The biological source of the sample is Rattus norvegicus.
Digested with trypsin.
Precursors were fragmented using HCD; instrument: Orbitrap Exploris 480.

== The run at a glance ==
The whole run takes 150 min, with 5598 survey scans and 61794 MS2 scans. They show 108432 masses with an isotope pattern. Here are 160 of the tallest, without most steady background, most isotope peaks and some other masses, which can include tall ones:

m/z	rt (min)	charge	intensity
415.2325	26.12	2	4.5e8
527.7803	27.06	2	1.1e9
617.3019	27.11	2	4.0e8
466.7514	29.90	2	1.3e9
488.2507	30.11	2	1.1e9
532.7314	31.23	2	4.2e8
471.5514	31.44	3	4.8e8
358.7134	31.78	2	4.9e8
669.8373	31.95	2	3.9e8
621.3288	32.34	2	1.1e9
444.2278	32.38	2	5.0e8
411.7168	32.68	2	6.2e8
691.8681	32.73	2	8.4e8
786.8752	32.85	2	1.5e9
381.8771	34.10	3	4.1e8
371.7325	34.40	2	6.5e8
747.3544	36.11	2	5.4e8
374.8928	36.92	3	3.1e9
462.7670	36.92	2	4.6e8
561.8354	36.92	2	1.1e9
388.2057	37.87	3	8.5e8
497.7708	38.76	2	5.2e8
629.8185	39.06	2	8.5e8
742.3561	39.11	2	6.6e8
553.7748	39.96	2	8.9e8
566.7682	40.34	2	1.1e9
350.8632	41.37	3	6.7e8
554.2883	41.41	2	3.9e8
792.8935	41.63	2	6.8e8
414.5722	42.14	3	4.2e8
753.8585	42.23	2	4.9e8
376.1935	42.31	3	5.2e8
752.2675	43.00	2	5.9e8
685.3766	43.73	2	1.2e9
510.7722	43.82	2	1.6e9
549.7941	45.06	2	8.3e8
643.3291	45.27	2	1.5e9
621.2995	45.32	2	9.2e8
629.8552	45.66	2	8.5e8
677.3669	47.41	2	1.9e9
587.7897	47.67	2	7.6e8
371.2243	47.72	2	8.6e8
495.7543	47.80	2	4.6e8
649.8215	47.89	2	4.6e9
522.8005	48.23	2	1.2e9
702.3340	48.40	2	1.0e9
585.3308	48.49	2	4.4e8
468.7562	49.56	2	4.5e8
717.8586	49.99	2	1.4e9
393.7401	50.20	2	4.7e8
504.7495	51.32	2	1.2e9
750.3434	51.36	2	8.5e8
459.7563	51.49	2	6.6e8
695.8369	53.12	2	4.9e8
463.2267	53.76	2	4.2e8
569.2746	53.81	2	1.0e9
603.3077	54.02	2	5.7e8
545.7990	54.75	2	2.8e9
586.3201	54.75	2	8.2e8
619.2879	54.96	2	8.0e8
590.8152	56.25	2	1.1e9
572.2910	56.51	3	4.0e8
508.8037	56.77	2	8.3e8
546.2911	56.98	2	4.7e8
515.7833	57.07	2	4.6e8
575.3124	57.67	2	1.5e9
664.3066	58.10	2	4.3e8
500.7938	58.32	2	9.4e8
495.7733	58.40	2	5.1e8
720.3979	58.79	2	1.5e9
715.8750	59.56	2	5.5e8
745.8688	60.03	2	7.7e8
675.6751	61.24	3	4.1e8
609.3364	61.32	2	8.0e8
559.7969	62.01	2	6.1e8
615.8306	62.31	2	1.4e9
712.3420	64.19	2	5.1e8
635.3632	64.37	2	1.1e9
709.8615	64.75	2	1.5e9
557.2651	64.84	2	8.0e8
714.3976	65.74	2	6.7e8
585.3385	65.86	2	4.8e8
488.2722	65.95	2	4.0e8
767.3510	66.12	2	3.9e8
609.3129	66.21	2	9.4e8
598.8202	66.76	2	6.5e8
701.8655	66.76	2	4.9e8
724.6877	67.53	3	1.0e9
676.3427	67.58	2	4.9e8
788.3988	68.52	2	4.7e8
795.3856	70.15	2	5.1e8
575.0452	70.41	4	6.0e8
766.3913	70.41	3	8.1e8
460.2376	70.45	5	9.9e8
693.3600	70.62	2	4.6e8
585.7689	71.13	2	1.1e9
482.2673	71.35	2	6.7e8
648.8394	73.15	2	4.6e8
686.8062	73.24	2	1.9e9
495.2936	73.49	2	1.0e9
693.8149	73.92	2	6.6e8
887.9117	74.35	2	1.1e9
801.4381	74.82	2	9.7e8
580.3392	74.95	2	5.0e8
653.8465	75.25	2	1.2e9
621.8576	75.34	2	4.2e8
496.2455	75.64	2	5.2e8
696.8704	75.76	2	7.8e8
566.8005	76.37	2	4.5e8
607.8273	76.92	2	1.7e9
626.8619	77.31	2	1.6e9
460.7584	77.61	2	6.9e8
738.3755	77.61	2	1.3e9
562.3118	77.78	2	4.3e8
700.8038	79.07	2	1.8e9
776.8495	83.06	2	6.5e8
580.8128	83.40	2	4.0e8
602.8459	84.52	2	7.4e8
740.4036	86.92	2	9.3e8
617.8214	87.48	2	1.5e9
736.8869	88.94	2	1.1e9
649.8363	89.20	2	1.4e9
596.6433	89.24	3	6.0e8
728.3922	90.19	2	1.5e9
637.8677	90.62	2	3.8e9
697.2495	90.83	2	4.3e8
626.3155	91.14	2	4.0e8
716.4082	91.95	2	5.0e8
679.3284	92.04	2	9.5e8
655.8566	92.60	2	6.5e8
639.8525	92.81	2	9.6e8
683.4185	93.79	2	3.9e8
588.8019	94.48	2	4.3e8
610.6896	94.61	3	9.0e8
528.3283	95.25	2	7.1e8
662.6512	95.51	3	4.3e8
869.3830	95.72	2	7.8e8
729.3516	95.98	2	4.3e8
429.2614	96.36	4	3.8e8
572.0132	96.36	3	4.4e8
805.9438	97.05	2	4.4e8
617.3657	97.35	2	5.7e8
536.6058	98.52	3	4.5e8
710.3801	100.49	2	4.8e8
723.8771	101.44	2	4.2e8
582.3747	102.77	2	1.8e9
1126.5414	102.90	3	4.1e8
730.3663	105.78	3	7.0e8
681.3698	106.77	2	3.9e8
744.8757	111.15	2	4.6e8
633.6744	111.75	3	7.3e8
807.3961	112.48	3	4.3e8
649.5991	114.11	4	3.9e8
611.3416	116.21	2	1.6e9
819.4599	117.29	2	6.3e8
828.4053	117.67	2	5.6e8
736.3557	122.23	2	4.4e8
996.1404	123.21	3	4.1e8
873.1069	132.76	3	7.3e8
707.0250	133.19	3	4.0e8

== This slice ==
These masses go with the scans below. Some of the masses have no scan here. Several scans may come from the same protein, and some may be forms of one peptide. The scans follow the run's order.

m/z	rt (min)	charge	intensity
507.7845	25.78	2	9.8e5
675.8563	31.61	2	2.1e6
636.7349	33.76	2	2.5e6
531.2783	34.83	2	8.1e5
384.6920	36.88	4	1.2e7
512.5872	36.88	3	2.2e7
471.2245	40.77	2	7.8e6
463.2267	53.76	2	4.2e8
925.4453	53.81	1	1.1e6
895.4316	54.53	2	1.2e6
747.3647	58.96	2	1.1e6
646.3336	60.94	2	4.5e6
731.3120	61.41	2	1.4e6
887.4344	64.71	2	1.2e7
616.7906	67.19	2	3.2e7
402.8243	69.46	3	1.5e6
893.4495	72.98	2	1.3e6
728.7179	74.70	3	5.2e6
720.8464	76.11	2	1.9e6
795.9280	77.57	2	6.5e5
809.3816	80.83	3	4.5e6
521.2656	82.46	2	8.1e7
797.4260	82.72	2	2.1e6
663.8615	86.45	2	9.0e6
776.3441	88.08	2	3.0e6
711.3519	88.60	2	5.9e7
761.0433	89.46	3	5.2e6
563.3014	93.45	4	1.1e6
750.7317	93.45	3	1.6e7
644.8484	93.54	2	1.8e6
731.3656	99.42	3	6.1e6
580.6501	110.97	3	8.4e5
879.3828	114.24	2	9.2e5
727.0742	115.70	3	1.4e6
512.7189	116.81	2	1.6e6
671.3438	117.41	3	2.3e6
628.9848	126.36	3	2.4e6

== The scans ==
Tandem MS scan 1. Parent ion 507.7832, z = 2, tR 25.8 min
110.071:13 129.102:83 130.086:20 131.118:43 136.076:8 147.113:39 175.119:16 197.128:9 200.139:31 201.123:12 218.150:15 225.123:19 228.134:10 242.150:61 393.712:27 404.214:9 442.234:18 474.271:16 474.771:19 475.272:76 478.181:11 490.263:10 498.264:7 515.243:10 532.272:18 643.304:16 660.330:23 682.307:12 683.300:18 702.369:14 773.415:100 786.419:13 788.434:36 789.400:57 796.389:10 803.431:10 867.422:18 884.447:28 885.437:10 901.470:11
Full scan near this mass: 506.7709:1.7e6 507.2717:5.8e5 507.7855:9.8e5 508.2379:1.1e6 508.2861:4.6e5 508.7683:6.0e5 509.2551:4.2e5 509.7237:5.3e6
Peaks accounted for:
129.102 → y1-H2O
130.086 → y1-NH3
147.113 → y1
225.123 → b2-NH3
242.150 → b2
404.214 → y3
442.234 → y7-H2O++
498.264 → internal QLQQ
515.243 → y4-NH3
532.272 → y4
643.304 → y5-NH3
660.330 → y5
773.415 → y6
884.447 → y7-NH3
901.470 → y7
Top candidate: LQLQQQEK
Assignment confidence: very high
Also possible: n/a

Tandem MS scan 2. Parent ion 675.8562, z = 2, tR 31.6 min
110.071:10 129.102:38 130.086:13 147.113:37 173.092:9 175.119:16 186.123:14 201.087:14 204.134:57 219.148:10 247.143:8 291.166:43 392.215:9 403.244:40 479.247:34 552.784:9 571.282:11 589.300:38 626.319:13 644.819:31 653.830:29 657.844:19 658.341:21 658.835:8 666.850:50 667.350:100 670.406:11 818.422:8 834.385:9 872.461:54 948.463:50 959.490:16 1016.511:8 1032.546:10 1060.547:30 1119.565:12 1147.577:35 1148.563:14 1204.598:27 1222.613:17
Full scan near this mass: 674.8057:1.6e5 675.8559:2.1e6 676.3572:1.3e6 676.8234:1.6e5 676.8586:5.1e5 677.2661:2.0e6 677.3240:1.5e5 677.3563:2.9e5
Peaks accounted for:
129.102 → y1-H2O
130.086 → y1-NH3
147.113 → y1
186.123 → y2-H2O
204.134 → y2
219.148 → a2
247.143 → b2
291.166 → y3
392.215 → y4
403.244 → b3
479.247 → y5
552.784 → y11++
626.319 → y12++
666.850 → p-H2O++
667.350 → p-NH3++
670.406 → b6
834.385 → y9-NH3
872.461 → b8
948.463 → y10
959.490 → b9
1032.546 → a10
1060.547 → b10
1147.577 → b11
1204.598 → b12
Top candidate: VFRPGLSDSTSGK
Assignment confidence: very high
Also possible: n/a

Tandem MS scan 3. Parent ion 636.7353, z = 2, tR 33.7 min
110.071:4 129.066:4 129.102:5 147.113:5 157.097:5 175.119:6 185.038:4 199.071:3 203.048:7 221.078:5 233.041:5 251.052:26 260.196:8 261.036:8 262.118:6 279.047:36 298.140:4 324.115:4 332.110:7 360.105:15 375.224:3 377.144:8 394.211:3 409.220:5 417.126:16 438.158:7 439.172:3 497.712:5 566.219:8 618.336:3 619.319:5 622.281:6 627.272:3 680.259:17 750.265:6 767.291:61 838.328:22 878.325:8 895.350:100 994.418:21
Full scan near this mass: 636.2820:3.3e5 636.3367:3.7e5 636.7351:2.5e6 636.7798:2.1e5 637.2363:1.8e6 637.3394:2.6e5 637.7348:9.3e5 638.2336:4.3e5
Peaks accounted for:
129.066 → internal GA
129.102 → internal VG-CO
157.097 → internal VG
175.119 → y1
251.052 → a2
261.036 → b2-H2O
279.047 → b2
324.115 → y2
360.105 → b3-H2O
417.126 → b4-H2O
438.158 → y3
439.172 → y8-H2O++
497.712 → y9++
566.219 → y4
680.259 → y5
750.265 → y6-NH3
767.291 → y6
838.328 → y7
878.325 → y8-NH3
895.350 → y8
994.418 → y9
Top candidate: EC(mmts)VGASNQNC(mmts)R
Assignment confidence: very high
Also possible: n/a

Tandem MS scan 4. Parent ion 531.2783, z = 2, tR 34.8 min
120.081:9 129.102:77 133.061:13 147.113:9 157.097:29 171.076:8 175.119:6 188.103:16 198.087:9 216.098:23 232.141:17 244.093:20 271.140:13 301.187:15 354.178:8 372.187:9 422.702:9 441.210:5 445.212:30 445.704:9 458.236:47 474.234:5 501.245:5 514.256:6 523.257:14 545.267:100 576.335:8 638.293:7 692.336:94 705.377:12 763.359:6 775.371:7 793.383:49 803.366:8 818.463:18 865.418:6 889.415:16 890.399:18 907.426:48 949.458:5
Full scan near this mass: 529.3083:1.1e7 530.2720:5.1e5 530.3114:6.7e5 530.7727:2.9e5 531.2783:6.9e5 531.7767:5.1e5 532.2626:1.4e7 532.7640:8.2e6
Peaks accounted for:
129.102 → y1-H2O
147.113 → y1
216.098 → a2
244.093 → b2
576.335 → y5
705.377 → y6
818.463 → y7
Top candidate: DQLESTQLK
Assignment confidence: high
Also possible: n/a
Looks chimeric with: GVNTFSPEGR, 2+, precursor 532.26. Ions: b2 157.097, y1 175.119, y2 232.141, b3 271.140, b4 372.187, y4 458.236, y5 545.267, y6 692.336, y7 793.383, y8 907.426

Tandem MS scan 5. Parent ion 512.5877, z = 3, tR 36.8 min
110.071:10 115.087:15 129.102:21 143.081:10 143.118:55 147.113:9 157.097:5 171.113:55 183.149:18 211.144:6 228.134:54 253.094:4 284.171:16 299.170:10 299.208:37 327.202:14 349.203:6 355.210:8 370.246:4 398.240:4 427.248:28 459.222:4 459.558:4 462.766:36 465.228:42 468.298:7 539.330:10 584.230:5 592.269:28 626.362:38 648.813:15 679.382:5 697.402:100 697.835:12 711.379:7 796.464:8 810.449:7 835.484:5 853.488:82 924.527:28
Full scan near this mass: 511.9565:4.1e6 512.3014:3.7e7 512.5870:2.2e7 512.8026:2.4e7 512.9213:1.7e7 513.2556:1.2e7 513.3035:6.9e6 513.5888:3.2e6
Peaks accounted for:
110.071 → imm(H)
115.087 → a2
129.102 → y1-H2O
143.081 → b2
147.113 → y1
465.228 → y12+++
592.269 → y10++
648.813 → y11++
711.379 → y6
810.449 → y7
Top candidate: AAPISC(mmts)HVQVAHEK
Assignment confidence: high
Also possible: n/a

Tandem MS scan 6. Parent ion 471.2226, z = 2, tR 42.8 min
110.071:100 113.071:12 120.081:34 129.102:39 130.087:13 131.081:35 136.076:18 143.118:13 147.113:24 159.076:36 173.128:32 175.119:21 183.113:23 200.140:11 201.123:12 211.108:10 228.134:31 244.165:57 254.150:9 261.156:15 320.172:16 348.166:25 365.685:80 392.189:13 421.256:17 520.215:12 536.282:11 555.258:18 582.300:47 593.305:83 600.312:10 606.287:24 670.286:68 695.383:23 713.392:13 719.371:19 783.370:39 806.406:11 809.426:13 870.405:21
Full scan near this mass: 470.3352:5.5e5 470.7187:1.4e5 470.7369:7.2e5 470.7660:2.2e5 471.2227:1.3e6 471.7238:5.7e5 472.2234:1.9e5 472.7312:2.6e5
Peaks accounted for:
120.081 → imm(F)
129.102 → y1-H2O
130.087 → y1-NH3
131.081 → a2
147.113 → y1
159.076 → b2
244.165 → a3
254.150 → b3-H2O
261.156 → y2
392.189 → y6++
555.258 → y4
606.287 → y5-CH4SO
670.286 → y5
719.371 → y6-CH4SO
783.370 → y6
806.406 → y7-CH4SO
870.405 → y7
Top candidate: ASLDM(ox)FNK
Assignment confidence: very high
Also possible: n/a

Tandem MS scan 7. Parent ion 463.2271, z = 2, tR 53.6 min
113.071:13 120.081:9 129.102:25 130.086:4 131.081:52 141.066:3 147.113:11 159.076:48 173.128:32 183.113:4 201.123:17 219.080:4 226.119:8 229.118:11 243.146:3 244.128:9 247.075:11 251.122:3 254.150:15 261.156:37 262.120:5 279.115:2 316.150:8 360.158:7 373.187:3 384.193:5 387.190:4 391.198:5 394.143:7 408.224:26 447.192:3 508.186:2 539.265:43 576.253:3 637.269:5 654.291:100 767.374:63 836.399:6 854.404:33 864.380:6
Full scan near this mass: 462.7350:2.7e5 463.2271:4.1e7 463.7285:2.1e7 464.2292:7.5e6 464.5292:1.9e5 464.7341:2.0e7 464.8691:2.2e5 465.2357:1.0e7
Compared with scan 6, this peptide measures about 15.99 Da lighter. Recurring here: that scan's b2, y1 and y2. Shifted by that mass, divided by the ion's charge: that scan's y4 to 539.265, y5 to 654.291, y6 to 767.374, y6++ to 384.193, y7 to 854.404.
Peaks accounted for:
120.081 → imm(F)
129.102 → y1-H2O
130.086 → y1-NH3
131.081 → a2
141.066 → b2-H2O
147.113 → y1
159.076 → b2
173.128 → internal SL-CO
183.113 → internal SL-H2O
201.123 → internal SL
219.080 → internal DM-CO
229.118 → internal LD
243.146 → y2-H2O
244.128 → y2-NH3
247.075 → internal DM
251.122 → internal MF-CO
254.150 → b3-H2O
261.156 → y2
262.120 → internal FN
279.115 → internal MF
316.150 → internal SLD
360.158 → internal LDM
384.193 → y6++
387.190 → b4
391.198 → y3-NH3
394.143 → internal DMF
408.224 → y3
447.192 → internal SLDM
508.186 → internal DMFN
539.265 → y4
637.269 → y5-NH3
654.291 → y5
767.374 → y6
836.399 → y7-H2O
854.404 → y7
Top candidate: ASLDMFNK
Assignment confidence: very high
Also possible: n/a

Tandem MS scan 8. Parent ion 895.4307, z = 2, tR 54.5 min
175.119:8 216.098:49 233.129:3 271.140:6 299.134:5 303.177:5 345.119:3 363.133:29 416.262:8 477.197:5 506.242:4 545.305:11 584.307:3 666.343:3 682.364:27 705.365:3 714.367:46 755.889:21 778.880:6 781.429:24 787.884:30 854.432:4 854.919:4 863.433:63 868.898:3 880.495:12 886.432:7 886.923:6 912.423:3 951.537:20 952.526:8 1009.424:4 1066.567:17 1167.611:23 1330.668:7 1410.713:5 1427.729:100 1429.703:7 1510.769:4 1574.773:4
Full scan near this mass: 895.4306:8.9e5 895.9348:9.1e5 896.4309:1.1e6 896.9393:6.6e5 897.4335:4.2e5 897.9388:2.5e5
Peaks accounted for:
175.119 → y1
216.098 → b2
299.134 → b3-CH4SO
303.177 → y2
345.119 → b3-H2O
363.133 → b3
416.262 → y3
477.197 → internal PYTD
545.305 → y4
584.307 → y10++
682.364 → y5
705.365 → y12-H2O++
714.367 → y12++
755.889 → y13-CH4SO++
778.880 → y13-H2O++
781.429 → y6
787.884 → y13++
863.433 → p-CH4SO++
880.495 → y7
886.432 → p-H2O++
886.923 → p-NH3++
951.537 → y8
1009.424 → b9
1066.567 → y9
1167.611 → y10
1330.668 → y11
1410.713 → y12-NH3
1427.729 → y12
1510.769 → y13-CH4SO
1574.773 → y13
Top candidate: SQM(ox)PYTDAVVHEIQR
Assignment confidence: very high
Also possible: n/a

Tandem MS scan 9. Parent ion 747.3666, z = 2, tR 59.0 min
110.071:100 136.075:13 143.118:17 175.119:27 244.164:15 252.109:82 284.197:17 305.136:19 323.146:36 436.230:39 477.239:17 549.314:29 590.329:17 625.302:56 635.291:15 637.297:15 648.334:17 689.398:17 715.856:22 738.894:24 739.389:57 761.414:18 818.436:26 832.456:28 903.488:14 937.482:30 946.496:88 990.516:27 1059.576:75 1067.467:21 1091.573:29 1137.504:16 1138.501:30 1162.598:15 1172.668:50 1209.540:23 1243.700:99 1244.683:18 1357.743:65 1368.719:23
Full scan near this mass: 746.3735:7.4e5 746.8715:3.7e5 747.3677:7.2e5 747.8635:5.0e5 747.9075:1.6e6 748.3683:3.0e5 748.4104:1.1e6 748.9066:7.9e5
Peaks accounted for:
175.119 → y1
648.334 → y6
761.414 → y7
832.456 → y8
903.488 → y9
990.516 → y10
1091.573 → y11
1162.598 → y12
Top candidate: EMAATSAAIEAATTR
Assignment confidence: high
Also possible: n/a
Looks chimeric with: HNALIQEVISQSR, 2+, precursor 747.91. Ions: b2 252.109, b3 323.146, b4 436.230, y4 477.239, b5 549.314, y5 590.329, y6 689.398, y7 818.436, y8 946.496, y9 1059.576, y10 1172.668, y11 1243.700, y12 1357.743

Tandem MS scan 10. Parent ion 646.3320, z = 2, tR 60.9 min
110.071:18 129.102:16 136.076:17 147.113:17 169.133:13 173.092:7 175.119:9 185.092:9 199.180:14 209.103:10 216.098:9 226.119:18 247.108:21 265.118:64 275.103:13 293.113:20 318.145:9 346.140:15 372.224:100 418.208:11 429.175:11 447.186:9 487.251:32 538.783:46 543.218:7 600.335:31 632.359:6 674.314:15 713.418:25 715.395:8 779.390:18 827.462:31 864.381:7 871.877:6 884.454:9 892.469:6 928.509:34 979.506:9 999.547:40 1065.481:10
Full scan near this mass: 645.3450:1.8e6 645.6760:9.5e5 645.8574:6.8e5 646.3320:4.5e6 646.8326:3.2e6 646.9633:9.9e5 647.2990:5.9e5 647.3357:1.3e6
Peaks accounted for:
129.102 → y1-H2O
136.076 → imm(Y)
147.113 → y1
173.092 → internal AT
216.098 → internal TN
226.119 → internal PQ
265.118 → a2
275.103 → b2-H2O
293.113 → b2
346.140 → b3-H2O
372.224 → y3
447.186 → b4-H2O
487.251 → y4
600.335 → y5
674.314 → b6-H2O
713.418 → y6
827.462 → y7
928.509 → y8
999.547 → y9
Top candidate: EYATNLLDPQK
Assignment confidence: very high
Also possible: n/a

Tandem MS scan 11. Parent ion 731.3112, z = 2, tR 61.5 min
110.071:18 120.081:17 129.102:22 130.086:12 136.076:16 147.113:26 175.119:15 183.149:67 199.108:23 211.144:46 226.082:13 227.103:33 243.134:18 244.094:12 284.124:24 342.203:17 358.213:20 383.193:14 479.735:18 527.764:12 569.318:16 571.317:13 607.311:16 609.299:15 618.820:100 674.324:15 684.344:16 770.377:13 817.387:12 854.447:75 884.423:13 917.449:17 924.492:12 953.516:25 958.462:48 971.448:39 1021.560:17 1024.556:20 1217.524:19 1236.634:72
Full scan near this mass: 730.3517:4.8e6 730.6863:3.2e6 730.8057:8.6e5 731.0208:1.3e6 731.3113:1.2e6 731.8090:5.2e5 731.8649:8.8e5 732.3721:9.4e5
Peaks accounted for:
110.071 → imm(H)
120.081 → imm(F)
129.102 → y1-H2O
130.086 → y1-NH3
147.113 → y1
527.764 → y9++
917.449 → y8
Top candidate: (pyro)-QC(mmts)FHEEVEQGVK
Assignment confidence: high
Also possible: n/a

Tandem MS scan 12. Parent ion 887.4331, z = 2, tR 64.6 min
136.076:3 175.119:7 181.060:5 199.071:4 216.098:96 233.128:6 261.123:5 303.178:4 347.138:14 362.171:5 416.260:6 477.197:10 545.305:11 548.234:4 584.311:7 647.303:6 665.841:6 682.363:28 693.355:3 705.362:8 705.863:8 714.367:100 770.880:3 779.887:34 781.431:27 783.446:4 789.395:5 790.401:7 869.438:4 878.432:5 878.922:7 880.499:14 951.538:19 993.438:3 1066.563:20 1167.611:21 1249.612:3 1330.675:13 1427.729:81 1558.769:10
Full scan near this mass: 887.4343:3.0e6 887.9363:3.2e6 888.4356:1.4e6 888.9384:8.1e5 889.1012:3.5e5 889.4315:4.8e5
Compared with scan 8, this peptide measures about 16.00 Da lighter. Shared peaks include that scan's y7, y8, y9, y10, y10++, y11, y12 and y12++. Moved by the same mass, divided by the ion's charge: that scan's b3 to 347.138, b9 to 993.438, y13 to 1558.769, y13++ to 779.887.
Peaks accounted for:
136.076 → imm(Y)
175.119 → y1
199.071 → b2-NH3
216.098 → b2
233.128 → internal PY-CO
261.123 → internal PY
303.178 → y2
347.138 → b3
362.171 → internal PYT
416.260 → y3
477.197 → internal PYTD
545.305 → y4
548.234 → internal PYTDA
584.311 → y10++
647.303 → internal PYTDAV
665.841 → y11++
682.363 → y5
705.362 → y12-H2O++
705.863 → y12-H2O++ isotope
714.367 → y12++
770.880 → y13-H2O++
779.887 → y13++
781.431 → y6
878.432 → p-H2O++
878.922 → p-NH3++
880.499 → y7
951.538 → y8
993.438 → b9
1066.563 → y9
1167.611 → y10
1330.675 → y11
1427.729 → y12
1558.769 → y13
Top candidate: SQMPYTDAVVHEIQR
Assignment confidence: very high
Also possible: n/a

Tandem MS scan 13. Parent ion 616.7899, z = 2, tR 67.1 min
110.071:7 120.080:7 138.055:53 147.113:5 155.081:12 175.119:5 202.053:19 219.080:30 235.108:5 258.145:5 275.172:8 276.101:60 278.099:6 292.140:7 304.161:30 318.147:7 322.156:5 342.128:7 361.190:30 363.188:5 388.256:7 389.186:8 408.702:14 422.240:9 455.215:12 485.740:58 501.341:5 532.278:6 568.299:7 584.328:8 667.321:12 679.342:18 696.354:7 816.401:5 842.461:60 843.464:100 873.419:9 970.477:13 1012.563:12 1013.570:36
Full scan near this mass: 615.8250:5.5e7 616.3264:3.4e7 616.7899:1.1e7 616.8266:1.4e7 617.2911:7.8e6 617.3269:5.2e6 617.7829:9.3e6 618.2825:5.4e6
Peaks accounted for:
110.071 → imm(H)
120.080 → imm(F)
175.119 → y1
235.108 → a2
292.140 → internal PGH
304.161 → y2
408.702 → y6++
485.740 → y8++
532.278 → y4
667.321 → internal PGHFLD
679.342 → y5
816.401 → y6
873.419 → y7
970.477 → y8
Top candidate: FDPGHFLDER
Assignment confidence: very high
Also possible: n/a
Looks chimeric with: AM(ox)GLPEDLIQK, 2+, precursor 615.83. Ions: y1 147.113, b2 219.080, y2 275.172, b3 276.101, y3 388.256, b4 389.186, y4 501.341, y7 842.461, y9 1012.563

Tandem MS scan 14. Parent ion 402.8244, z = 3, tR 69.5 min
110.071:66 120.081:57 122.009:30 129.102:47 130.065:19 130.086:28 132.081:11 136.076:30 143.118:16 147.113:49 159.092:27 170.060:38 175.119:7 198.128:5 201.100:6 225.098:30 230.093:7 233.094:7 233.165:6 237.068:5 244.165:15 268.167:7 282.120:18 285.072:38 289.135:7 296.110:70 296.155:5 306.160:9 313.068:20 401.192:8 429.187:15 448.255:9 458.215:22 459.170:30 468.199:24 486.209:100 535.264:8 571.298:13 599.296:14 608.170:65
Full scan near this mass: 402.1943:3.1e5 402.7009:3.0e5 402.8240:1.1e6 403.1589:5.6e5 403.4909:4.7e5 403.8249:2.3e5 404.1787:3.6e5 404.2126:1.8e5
Peaks accounted for:
110.071 → imm(H)
120.081 → imm(F)
129.102 → y1-H2O
130.086 → y1-NH3
136.076 → imm(Y)
147.113 → y1
225.098 → b2
230.093 → y3++
282.120 → b3
285.072 → internal C(mmts)Y-CO
296.110 → y2
313.068 → internal C(mmts)Y
401.192 → a4
429.187 → b4
458.215 → a5
459.170 → y3
468.199 → b5-H2O
486.209 → b5
571.298 → a6
599.296 → b6
608.170 → y4
Top candidate: HSGFGLC(mmts)YC(mmts)K
Assignment confidence: very high
Also possible: n/a

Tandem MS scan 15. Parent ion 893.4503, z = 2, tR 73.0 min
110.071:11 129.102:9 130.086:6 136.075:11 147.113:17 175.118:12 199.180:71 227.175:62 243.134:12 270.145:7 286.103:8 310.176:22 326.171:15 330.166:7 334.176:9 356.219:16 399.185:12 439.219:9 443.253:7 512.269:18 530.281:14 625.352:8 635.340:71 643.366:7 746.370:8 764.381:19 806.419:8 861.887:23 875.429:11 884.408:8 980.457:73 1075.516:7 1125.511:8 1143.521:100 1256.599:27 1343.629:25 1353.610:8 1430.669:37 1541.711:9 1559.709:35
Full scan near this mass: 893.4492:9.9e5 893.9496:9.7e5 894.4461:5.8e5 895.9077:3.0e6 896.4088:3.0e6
Peaks accounted for:
129.102 → y1-H2O
130.086 → y1-NH3
136.075 → imm(Y)
147.113 → y1
199.180 → a2
227.175 → b2
243.134 → internal LE
310.176 → y2
326.171 → internal EPV
330.166 → internal LES
356.219 → b3
439.219 → y3
443.253 → b4
512.269 → b5-H2O
530.281 → b5
625.352 → b6-H2O
635.340 → y5
643.366 → b6
746.370 → y6-H2O
764.381 → y6
980.457 → y8
1125.511 → y9-H2O
1143.521 → y9
1256.599 → y10
1343.629 → y11
1430.669 → y12
1541.711 → y13-H2O
1559.709 → y13
Top candidate: ILESSLYSEEPVEYK
Assignment confidence: very high
Also possible: n/a

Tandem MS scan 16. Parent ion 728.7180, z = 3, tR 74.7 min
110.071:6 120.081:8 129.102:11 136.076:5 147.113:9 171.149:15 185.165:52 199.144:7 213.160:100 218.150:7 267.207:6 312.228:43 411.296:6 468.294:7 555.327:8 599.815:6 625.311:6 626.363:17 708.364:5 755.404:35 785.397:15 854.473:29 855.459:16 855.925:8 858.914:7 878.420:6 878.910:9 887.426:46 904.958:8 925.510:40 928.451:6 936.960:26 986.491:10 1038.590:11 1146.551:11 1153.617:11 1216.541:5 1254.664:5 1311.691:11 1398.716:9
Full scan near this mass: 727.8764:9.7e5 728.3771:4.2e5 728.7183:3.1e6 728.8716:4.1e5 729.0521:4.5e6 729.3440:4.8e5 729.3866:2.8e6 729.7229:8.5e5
Peaks accounted for:
110.071 → imm(H)
129.102 → y1-H2O
147.113 → y1
171.149 → internal VV-CO
185.165 → a2
199.144 → internal VV
213.160 → b2
218.150 → y2
312.228 → b3
411.296 → b4
468.294 → y4
555.327 → y5
626.363 → y6
755.404 → y7
785.397 → y16++
854.473 → y8
858.914 → y17++
878.420 → y18-H2O++
878.910 → y18-NH3++
887.426 → y18++
904.958 → y19-CH4SO++
925.510 → y9
928.451 → y19-NH3++
936.960 → y19++
986.491 → y20++
1038.590 → y10
1146.551 → b12
1153.617 → y11
1254.664 → y12
1311.691 → y13
1398.716 → y14
Top candidate: VLVVGM(ox)GNSGTDIAVEASHLAK
Assignment confidence: very high
Also possible: n/a

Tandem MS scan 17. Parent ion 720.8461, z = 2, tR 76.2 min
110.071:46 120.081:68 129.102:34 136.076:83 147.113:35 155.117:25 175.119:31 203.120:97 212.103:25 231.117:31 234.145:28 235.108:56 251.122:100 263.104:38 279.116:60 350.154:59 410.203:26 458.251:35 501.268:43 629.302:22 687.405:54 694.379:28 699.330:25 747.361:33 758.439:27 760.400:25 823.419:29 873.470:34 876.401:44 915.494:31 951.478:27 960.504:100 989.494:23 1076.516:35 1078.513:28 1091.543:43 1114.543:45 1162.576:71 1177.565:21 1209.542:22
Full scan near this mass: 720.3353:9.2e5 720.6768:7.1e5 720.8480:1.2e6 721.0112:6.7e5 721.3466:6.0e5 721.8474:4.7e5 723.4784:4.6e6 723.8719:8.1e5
Peaks accounted for:
120.081 → imm(F)
129.102 → y1-H2O
147.113 → y1
251.122 → a2
279.116 → b2
350.154 → b3
687.405 → y7
758.439 → y8
873.470 → y9
960.504 → y10
1091.543 → y11
1162.576 → y12
Top candidate: FMAMSDAPSLSVGK
Assignment confidence: very high
Also possible: n/a

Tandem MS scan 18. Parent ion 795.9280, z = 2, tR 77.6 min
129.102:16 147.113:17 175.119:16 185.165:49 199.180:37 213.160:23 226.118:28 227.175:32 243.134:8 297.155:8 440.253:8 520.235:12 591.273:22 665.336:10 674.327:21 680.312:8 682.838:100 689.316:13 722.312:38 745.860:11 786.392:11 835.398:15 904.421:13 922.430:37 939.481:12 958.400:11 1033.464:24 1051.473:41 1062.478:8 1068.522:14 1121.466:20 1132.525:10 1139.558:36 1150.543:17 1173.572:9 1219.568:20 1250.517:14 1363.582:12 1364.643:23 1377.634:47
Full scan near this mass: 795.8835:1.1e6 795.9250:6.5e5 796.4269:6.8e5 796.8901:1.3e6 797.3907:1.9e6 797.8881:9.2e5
Peaks accounted for:
129.102 → y1-H2O
147.113 → y1
199.180 → a2
227.175 → b2
297.155 → internal PQA
682.838 → y12++
939.481 → y8
1068.522 → y9
1139.558 → y10
Top candidate: LLPQAETFEQLSSK
Assignment confidence: high
Also possible: n/a

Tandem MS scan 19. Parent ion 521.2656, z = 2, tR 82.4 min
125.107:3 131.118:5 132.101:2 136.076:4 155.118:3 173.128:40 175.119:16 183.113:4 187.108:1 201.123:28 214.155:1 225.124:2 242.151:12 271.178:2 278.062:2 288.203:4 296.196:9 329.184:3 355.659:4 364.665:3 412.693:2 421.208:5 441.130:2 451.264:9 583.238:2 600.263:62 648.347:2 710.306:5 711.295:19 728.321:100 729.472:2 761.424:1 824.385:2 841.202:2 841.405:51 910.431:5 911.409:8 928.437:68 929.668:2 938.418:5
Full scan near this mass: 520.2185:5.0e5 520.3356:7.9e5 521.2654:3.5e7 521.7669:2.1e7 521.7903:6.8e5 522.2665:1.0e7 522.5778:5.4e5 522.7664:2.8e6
Peaks accounted for:
136.076 → imm(Y)
173.128 → a2
175.119 → y1
183.113 → b2-H2O
201.123 → b2
214.155 → internal IQ-CO
242.151 → internal IQ
271.178 → y2-NH3
278.062 → internal QC(mmts)
288.203 → y2
296.196 → b3-H2O
329.184 → internal SIQ
364.665 → y5++
412.693 → y6-NH3++
421.208 → y6++
451.264 → y3
583.238 → y4-NH3
600.263 → y4
711.295 → y5-NH3
728.321 → y5
824.385 → y6-NH3
841.405 → y6
910.431 → y7-H2O
911.409 → y7-NH3
928.437 → y7
Top candidate: LSIQC(mmts)YLR
Assignment confidence: very high
Also possible: n/a

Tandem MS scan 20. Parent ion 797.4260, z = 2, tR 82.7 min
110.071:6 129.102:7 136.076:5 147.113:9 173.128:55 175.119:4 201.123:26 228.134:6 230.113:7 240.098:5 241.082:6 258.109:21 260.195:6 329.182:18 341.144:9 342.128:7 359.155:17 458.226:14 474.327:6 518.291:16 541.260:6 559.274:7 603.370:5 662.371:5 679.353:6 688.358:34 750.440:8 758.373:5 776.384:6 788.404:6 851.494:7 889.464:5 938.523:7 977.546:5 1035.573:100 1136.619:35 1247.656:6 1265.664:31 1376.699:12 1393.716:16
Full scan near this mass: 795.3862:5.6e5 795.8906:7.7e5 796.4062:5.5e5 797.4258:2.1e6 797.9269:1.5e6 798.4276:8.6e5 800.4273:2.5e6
Peaks accounted for:
129.102 → y1-H2O
147.113 → y1
173.128 → a2
201.123 → b2
228.134 → internal VQ
230.113 → internal QE-CO
240.098 → internal QE-H2O
258.109 → internal QE
260.195 → y2
329.182 → b3
341.144 → internal QET-H2O
359.155 → internal QET
458.226 → b4
474.327 → y4
518.291 → y9++
541.260 → b5-H2O
559.274 → b5
603.370 → y5
688.358 → y12-H2O++
750.440 → y6
788.404 → p-H2O++
851.494 → y7
938.523 → y8
1035.573 → y9
1136.619 → y10
1247.656 → y11-H2O
1265.664 → y11
1376.699 → y12-NH3
1393.716 → y12
Top candidate: TVQETPSTFETLLK
Assignment confidence: very high
Also possible: n/a

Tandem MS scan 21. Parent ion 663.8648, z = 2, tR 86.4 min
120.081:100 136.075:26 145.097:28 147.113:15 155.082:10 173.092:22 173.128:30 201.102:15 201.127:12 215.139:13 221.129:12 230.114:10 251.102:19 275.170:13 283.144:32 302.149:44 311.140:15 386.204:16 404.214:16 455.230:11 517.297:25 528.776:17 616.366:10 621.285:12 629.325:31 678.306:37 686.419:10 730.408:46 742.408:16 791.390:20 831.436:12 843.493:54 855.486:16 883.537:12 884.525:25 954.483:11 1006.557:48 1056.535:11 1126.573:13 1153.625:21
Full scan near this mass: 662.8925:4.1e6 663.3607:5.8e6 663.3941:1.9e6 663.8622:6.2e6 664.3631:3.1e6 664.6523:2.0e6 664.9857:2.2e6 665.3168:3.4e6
Peaks accounted for:
120.081 → imm(F)
136.075 → imm(Y)
145.097 → a2
147.113 → y1
155.082 → b2-H2O
173.092 → b2
275.170 → y2
283.144 → internal FY-CO
302.149 → b3-H2O
311.140 → internal FY
386.204 → y3-H2O
404.214 → y3
517.297 → y4
616.366 → y5
730.408 → y6
843.493 → y7
1006.557 → y8
1153.625 → y9
Top candidate: ATFYLNVLEQK with an M+1 precursor
Assignment confidence: high
Also possible: n/a

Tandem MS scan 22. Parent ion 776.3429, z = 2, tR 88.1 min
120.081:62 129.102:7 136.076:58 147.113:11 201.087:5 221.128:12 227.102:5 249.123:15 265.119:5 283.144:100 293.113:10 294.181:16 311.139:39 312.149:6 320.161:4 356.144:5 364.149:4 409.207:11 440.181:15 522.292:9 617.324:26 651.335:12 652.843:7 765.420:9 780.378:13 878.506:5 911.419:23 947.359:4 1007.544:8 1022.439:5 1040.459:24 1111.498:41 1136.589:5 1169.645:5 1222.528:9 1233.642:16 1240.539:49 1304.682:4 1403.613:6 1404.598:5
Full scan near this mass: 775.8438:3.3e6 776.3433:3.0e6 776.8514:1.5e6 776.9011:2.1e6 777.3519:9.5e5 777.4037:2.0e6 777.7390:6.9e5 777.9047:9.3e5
Peaks accounted for:
120.081 → imm(F)
129.102 → y1-H2O
136.076 → imm(Y)
147.113 → y1
201.087 → internal EA
265.119 → internal YE-CO
283.144 → a2
293.113 → internal YE
294.181 → y2
311.139 → b2
364.149 → internal YEA
409.207 → y3
440.181 → b3
522.292 → y4
651.335 → y5
780.378 → y6
911.419 → y7
1040.459 → y8
1111.498 → y9
1222.528 → y10-H2O
1240.539 → y10
1403.613 → y11
Top candidate: FYEAEMEELDFK with an M+1 precursor
Assignment confidence: high
Also possible: n/a
Looks chimeric with: TFAPEEISAM(ox)VLTK, 2+, precursor 776.90. Ions: b2 249.123, b3 320.161, y7 765.420, y8 878.506, y9 1007.544, y10 1136.589, y11 1233.642, y12 1304.682

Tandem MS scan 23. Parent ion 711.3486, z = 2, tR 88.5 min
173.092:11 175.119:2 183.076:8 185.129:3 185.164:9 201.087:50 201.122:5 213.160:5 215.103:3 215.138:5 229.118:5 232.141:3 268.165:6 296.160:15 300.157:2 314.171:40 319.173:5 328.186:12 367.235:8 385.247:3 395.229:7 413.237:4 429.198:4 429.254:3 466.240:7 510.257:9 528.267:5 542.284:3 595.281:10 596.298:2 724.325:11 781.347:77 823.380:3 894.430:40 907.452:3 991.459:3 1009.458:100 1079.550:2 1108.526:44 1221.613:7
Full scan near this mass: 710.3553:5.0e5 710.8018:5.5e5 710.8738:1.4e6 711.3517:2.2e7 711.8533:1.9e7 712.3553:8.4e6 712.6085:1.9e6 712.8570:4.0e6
Peaks accounted for:
173.092 → a2
175.119 → y1
183.076 → b2-H2O
185.129 → internal AL
185.164 → internal LV-CO
201.087 → b2
201.122 → internal DL-CO
213.160 → internal LV
215.103 → internal VD
229.118 → internal DL
232.141 → y2
296.160 → b3-H2O
300.157 → internal LGE
314.171 → b3
319.173 → y3
328.186 → internal LVD
385.247 → a4
395.229 → b4-H2O
413.237 → b4
429.198 → internal LGEE
466.240 → y4
510.257 → b5-H2O
528.267 → b5
595.281 → y5
724.325 → y6
781.347 → y7
894.430 → y8
991.459 → y9-H2O
1009.458 → y9
1108.526 → y10
1221.613 → y11
Top candidate: EALVDLGEEFSGR
Assignment confidence: very high
Also possible: n/a

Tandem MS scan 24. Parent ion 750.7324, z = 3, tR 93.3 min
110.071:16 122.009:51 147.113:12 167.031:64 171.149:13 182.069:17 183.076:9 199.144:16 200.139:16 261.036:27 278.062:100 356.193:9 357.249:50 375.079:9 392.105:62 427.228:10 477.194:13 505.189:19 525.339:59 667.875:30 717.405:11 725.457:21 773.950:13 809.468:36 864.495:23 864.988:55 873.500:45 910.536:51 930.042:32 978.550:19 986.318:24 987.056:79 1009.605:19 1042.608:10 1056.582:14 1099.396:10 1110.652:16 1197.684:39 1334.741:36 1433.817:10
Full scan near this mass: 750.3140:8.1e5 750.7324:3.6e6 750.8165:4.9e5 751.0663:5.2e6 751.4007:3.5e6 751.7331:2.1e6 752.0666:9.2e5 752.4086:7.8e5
Peaks accounted for:
110.071 → imm(H)
122.009 → a1
147.113 → y1
261.036 → b2-NH3
278.062 → b2
356.193 → internal QNI
357.249 → y3
375.079 → b3-NH3
392.105 → b3
427.228 → internal NIQA
477.194 → a4
505.189 → b4
525.339 → y5
667.875 → y13++
717.405 → y14++
725.457 → y7
773.950 → y15++
809.468 → y16++
864.495 → y17-H2O++
864.988 → y17-NH3++
873.500 → y17++
910.536 → y9
930.042 → y18++
978.550 → y19-NH3++
987.056 → y19++
1009.605 → y10
1110.652 → y11
1197.684 → y12
1334.741 → y13
1433.817 → y14
Top candidate: C(mmts)QNIQALVHSTVGQSLPAPLK
Assignment confidence: very high
Also possible: n/a

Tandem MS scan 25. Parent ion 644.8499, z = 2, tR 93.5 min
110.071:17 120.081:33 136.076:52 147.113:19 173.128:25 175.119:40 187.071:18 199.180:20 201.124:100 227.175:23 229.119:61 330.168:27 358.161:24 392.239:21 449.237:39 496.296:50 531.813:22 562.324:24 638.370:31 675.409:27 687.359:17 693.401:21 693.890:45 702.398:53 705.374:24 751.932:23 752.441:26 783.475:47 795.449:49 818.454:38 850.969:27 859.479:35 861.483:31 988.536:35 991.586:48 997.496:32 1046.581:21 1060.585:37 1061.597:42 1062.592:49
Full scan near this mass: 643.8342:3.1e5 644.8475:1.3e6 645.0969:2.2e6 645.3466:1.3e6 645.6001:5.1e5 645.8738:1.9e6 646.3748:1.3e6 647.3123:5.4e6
Peaks accounted for:
175.119 → y1
201.124 → a2
229.119 → b2
330.168 → a3
358.161 → b3
687.359 → y6-H2O
705.374 → y6
818.454 → y7
1060.585 → y9
1061.597 → y9 isotope
1062.592 → y9 2nd isotope
Top candidate: VEEILNMLTAR
Assignment confidence: very high
Also possible: n/a

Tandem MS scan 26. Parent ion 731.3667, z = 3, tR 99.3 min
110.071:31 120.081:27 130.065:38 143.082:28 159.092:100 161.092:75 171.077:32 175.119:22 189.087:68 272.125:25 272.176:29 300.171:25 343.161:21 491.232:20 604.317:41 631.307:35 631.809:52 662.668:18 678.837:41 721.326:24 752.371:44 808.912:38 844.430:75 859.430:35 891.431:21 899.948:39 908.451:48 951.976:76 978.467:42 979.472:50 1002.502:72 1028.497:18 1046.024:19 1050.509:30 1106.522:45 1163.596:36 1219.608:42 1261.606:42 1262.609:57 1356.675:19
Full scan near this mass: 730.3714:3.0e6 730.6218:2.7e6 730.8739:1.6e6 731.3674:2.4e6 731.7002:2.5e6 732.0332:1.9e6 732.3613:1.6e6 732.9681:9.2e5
Peaks accounted for:
110.071 → imm(H)
120.081 → imm(F)
161.092 → a2
171.077 → b2-H2O
175.119 → y1
189.087 → b2
272.125 → b3-H2O
678.837 → y11++
721.326 → y5
752.371 → y12++
808.912 → y13++
844.430 → y14++
891.431 → y7
899.948 → y15-NH3++
951.976 → y16++
978.467 → y8
979.472 → y8 isotope
1002.502 → y17++
1046.024 → y18++
1106.522 → y9
1219.608 → y10
1356.675 → y11
Top candidate: TSTSQAIFHLQSGIC(mmts)HLFR
Assignment confidence: very high
Also possible: n/a

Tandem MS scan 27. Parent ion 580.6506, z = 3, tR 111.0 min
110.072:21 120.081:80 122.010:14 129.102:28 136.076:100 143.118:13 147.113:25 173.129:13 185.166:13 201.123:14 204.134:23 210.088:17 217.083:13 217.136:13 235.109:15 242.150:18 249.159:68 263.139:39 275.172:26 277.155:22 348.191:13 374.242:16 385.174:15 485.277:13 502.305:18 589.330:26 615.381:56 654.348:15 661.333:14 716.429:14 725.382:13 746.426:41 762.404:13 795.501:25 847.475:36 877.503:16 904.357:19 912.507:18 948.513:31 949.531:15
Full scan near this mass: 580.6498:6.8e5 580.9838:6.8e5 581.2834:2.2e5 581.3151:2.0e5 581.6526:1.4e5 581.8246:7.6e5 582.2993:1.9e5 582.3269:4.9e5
Peaks accounted for:
129.102 → y1-H2O
136.076 → imm(Y)
147.113 → y1
204.134 → y2
217.083 → internal SE
242.150 → internal LQ
249.159 → a2
275.172 → y3
277.155 → b2
374.242 → y4
485.277 → y5-NH3
502.305 → y5
615.381 → y6
746.426 → y7
847.475 → y8
948.513 → y9
Top candidate: LYSESVLTTMLQVAGK
Assignment confidence: very high
Also possible: n/a

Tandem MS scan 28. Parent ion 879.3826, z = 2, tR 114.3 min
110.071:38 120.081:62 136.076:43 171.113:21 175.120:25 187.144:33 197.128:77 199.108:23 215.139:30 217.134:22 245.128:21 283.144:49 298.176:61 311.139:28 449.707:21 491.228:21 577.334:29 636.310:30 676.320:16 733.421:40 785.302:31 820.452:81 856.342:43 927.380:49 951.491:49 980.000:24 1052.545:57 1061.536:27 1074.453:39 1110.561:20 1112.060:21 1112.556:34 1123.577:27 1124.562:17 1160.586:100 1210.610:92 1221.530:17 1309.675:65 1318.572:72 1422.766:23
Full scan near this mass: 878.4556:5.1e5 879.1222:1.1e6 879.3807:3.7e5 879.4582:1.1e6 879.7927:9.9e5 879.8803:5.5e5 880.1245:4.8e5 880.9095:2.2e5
Peaks accounted for:
120.081 → imm(F)
136.076 → imm(Y)
175.120 → y1
283.144 → a2
311.139 → b2
636.310 → y6
785.302 → y7
856.342 → y8
927.380 → y9
1074.453 → y10
1221.530 → y11
1318.572 → y12
Top candidate: YFEPFFAAC(mmts)PSYGGR
Assignment confidence: very high
Also possible: n/a
Looks chimeric with: LTTPTYGDLNHLVSATMSGVTTSLR, 3+, precursor 879.12. Ions: b2 215.139, y5 577.334, y7 733.421, y8 820.452, y9 951.491, y10 1052.545, y11 1123.577, y12 1210.610, y13 1309.675, y14 1422.766

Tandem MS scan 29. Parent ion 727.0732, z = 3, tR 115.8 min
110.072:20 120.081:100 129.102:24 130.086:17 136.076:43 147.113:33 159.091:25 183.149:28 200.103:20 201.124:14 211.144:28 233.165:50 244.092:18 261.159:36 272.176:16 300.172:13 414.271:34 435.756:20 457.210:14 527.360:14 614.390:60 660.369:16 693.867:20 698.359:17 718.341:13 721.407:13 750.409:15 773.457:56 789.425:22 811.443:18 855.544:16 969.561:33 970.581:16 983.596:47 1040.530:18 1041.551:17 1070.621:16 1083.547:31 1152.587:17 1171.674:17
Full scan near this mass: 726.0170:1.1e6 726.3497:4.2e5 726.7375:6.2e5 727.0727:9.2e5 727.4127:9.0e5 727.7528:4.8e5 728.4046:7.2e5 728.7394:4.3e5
Peaks accounted for:
129.102 → y1-H2O
130.086 → y1-NH3
136.076 → imm(Y)
147.113 → y1
183.149 → a2
211.144 → b2
457.210 → y3
660.369 → b7
698.359 → y5
721.407 → p-NH3+++
773.457 → b8
811.443 → y6
983.596 → b10
1083.547 → y9
Top candidate: LPPGPTPLPIIGNTLQIYM(ox)K
Assignment confidence: high
Also possible: n/a
Looks chimeric with: FLAQLSEFATTNQISLGPLK, 3+, precursor 726.73. Ions: b2 261.159, y4 414.271, y6 614.390, y10 1070.621, y11 1171.674

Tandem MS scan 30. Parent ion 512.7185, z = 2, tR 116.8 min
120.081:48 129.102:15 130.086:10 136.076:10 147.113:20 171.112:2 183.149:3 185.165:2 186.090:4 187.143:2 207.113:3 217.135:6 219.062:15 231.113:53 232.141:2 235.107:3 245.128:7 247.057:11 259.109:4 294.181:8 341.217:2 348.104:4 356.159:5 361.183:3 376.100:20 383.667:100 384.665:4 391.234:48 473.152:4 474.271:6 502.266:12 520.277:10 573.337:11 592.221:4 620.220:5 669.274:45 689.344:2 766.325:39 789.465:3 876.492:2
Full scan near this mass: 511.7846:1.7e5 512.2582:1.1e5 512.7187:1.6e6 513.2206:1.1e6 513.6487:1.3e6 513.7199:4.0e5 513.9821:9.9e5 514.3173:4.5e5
Peaks accounted for:
120.081 → imm(F)
129.102 → y1-H2O
130.086 → y1-NH3
147.113 → y1
217.135 → internal FP-CO
219.062 → internal PC(mmts)-CO
231.113 → a2
245.128 → internal FP
247.057 → internal PC(mmts)
259.109 → b2
294.181 → y2
356.159 → b3
376.100 → internal PC(mmts)E
383.667 → y6++
391.234 → y3
473.152 → internal PC(mmts)EP
502.266 → y4-H2O
520.277 → y4
620.220 → internal PC(mmts)EPF
669.274 → y5
766.325 → y6
Top candidate: (pyro)-QFPC(mmts)EPFK
Assignment confidence: very high
Also possible: n/a

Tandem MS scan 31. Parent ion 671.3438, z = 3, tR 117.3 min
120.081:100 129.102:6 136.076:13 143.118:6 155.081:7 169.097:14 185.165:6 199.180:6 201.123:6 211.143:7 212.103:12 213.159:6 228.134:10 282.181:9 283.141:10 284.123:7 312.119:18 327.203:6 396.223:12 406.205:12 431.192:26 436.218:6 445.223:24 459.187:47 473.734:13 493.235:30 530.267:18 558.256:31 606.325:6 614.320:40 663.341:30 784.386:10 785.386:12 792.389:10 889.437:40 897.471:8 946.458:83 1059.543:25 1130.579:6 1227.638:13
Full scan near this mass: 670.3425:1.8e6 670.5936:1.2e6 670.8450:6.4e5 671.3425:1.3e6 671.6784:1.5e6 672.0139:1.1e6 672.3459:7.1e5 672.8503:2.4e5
Peaks accounted for:
120.081 → imm(F)
155.081 → internal GP
169.097 → internal PA
185.165 → internal VL-CO
201.123 → internal LS
212.103 → internal NP
213.159 → internal VL
228.134 → internal LN
282.181 → internal PAI
283.141 → internal NPA
284.123 → a3
312.119 → b3
327.203 → internal VLN
396.223 → internal LNPA
406.205 → y4
431.192 → a4
436.218 → y9-H2O++
445.223 → y9++
459.187 → b4
473.734 → y10++
493.235 → y5
558.256 → b5
606.325 → y6
614.320 → y13++
663.341 → y7
785.386 → b7
792.389 → y8
889.437 → y9
946.458 → y10
1059.543 → y11
1130.579 → y12
1227.638 → y13
Top candidate: (pyro)-QEAFVLNPAIGPEGLSGSSR
Assignment confidence: very high
Also possible: n/a

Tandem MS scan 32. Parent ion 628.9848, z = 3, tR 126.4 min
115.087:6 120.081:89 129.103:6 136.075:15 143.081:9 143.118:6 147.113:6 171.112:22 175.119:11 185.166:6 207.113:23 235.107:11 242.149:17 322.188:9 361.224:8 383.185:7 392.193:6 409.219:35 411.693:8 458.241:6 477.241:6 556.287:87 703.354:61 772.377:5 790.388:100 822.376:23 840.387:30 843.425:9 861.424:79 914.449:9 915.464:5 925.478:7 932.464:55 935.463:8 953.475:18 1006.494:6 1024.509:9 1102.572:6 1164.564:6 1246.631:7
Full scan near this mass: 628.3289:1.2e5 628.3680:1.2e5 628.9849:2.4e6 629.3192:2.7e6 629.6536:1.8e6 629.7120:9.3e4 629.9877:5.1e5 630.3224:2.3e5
Peaks accounted for:
115.087 → internal AA-CO
120.081 → imm(F)
136.075 → imm(Y)
143.081 → internal AA
143.118 → a2
171.112 → b2
175.119 → y1
207.113 → internal FS-CO
235.107 → internal FS
242.149 → b3
322.188 → y2
392.193 → y3-NH3
409.219 → y3
458.241 → b5-H2O
556.287 → y4
703.354 → y5
772.377 → y6-H2O
790.388 → y6
822.376 → b9-H2O
840.387 → b9
861.424 → y7
914.449 → y8-H2O
925.478 → a10
932.464 → y8
935.463 → b10-H2O
953.475 → b10
1006.494 → b11-H2O
1024.509 → b11
1102.572 → y10
1164.564 → b13-H2O
1246.631 → y12
Top candidate: IGAFSYGSGLAASFFSFR
Assignment confidence: very high
Also possible: n/a

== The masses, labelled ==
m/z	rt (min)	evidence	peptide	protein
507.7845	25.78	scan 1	LQLQQQEK	Macf1
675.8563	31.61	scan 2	VFRPGLSDSTSGK	Hspa13
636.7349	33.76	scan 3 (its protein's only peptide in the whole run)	EC(mmts)VGASNQNC(mmts)R	Slc33a1 (rests on one peptide)
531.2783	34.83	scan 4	DQLESTQLK	Hip1
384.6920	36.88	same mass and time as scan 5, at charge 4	AAPISC(mmts)HVQVAHEK	Gckr
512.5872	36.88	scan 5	AAPISC(mmts)HVQVAHEK	Gckr
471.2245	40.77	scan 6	ASLDM(ox)FNK	Hmgcs2
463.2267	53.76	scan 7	ASLDMFNK	Hmgcs2
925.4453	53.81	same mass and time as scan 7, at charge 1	ASLDMFNK	Hmgcs2
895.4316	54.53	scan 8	SQM(ox)PYTDAVVHEIQR	Cyp2c11
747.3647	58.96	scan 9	EMAATSAAIEAATTR	Hip1
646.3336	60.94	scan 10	EYATNLLDPQK	Slc43a1
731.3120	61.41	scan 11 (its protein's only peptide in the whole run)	(pyro)-QC(mmts)FHEEVEQGVK	Tmed3 (rests on one peptide)
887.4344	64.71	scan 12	SQMPYTDAVVHEIQR	Cyp2c11
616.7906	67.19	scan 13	FDPGHFLDER	Cyp2c11
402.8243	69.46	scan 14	HSGFGLC(mmts)YC(mmts)K	Fmo1
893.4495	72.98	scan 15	ILESSLYSEEPVEYK	Itga5
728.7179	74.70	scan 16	VLVVGM(ox)GNSGTDIAVEASHLAK	Fmo1
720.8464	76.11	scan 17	FMAMSDAPSLSVGK	Focad
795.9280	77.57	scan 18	LLPQAETFEQLSSK	Macf1
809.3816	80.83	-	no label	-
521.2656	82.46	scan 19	LSIQC(mmts)YLR	Hmgcs2
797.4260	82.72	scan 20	TVQETPSTFETLLK	Fmo1
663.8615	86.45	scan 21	ATFYLNVLEQK with an M+1 precursor	Copg1
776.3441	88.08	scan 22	FYEAEMEELDFK with an M+1 precursor	Serpinb6a
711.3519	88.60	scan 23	EALVDLGEEFSGR	Cyp2c11
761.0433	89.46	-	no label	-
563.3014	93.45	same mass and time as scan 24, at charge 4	C(mmts)QNIQALVHSTVGQSLPAPLK	Gckr
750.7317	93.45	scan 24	C(mmts)QNIQALVHSTVGQSLPAPLK	Gckr
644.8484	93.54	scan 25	VEEILNMLTAR	Focad
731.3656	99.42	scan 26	TSTSQAIFHLQSGIC(mmts)HLFR	Dars1
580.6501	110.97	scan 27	LYSESVLTTMLQVAGK	Gckr
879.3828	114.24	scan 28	YFEPFFAAC(mmts)PSYGGR	Lpp
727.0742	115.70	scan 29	LPPGPTPLPIIGNTLQIYM(ox)K	Cyp2c11
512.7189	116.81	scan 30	(pyro)-QFPC(mmts)EPFK	Dars1
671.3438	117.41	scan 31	(pyro)-QEAFVLNPAIGPEGLSGSSR	Gckr
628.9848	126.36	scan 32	IGAFSYGSGLAASFFSFR	Hmgcs2

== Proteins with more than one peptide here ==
- Scans 1 and 18: 2 peptides of Microtubule-actin cross-linking factor 1 (Macf1, D3ZHV2). These scans cover residues 2138-2145 and 2152-2165 of its 5430 residues.
- Scans 4 and 9: 2 peptides of Huntingtin interacting protein 1 (Hip1, A0ABK0LGQ7). These scans cover residues 607-615 and 798-812 of its 1049 residues.
- Scans 5, 24, 27 and 31: 4 peptides of Glucokinase regulatory protein (Gckr, Q07071). These scans cover residues 74-89, 240-259, 430-450 and 554-567 of its 627 residues.
- Scans 6, 7, 19 and 32: 3 peptides of Hydroxymethylglutaryl-CoA synthase, mitochondrial (Hmgcs2, P22791). These scans cover residues 257-264, 359-366 and 407-424 of its 508 residues.
- Scans 8, 12, 13, 23 and 29: 4 peptides of Cytochrome P450 2C11 (Cyp2c11, P08683). These scans cover residues 29-48, 85-97, 343-357 and 407-416 of its 500 residues.
- Scans 14, 16 and 20: 3 peptides of Flavin-containing monooxygenase 1 (Fmo1, P36365). These scans cover residues 187-208, 417-426 and 503-516 of its 532 residues.
- Scans 17 and 25: 2 peptides of Focadhesin (Focad, F1LU27). These scans cover residues 564-577 and 1059-1069 of its 1798 residues.
- Scans 26 and 30: 2 peptides of Aspartate--tRNA ligase, cytoplasmic (Dars1, P15178). These scans cover residues 189-207 and 331-338 of its 501 residues.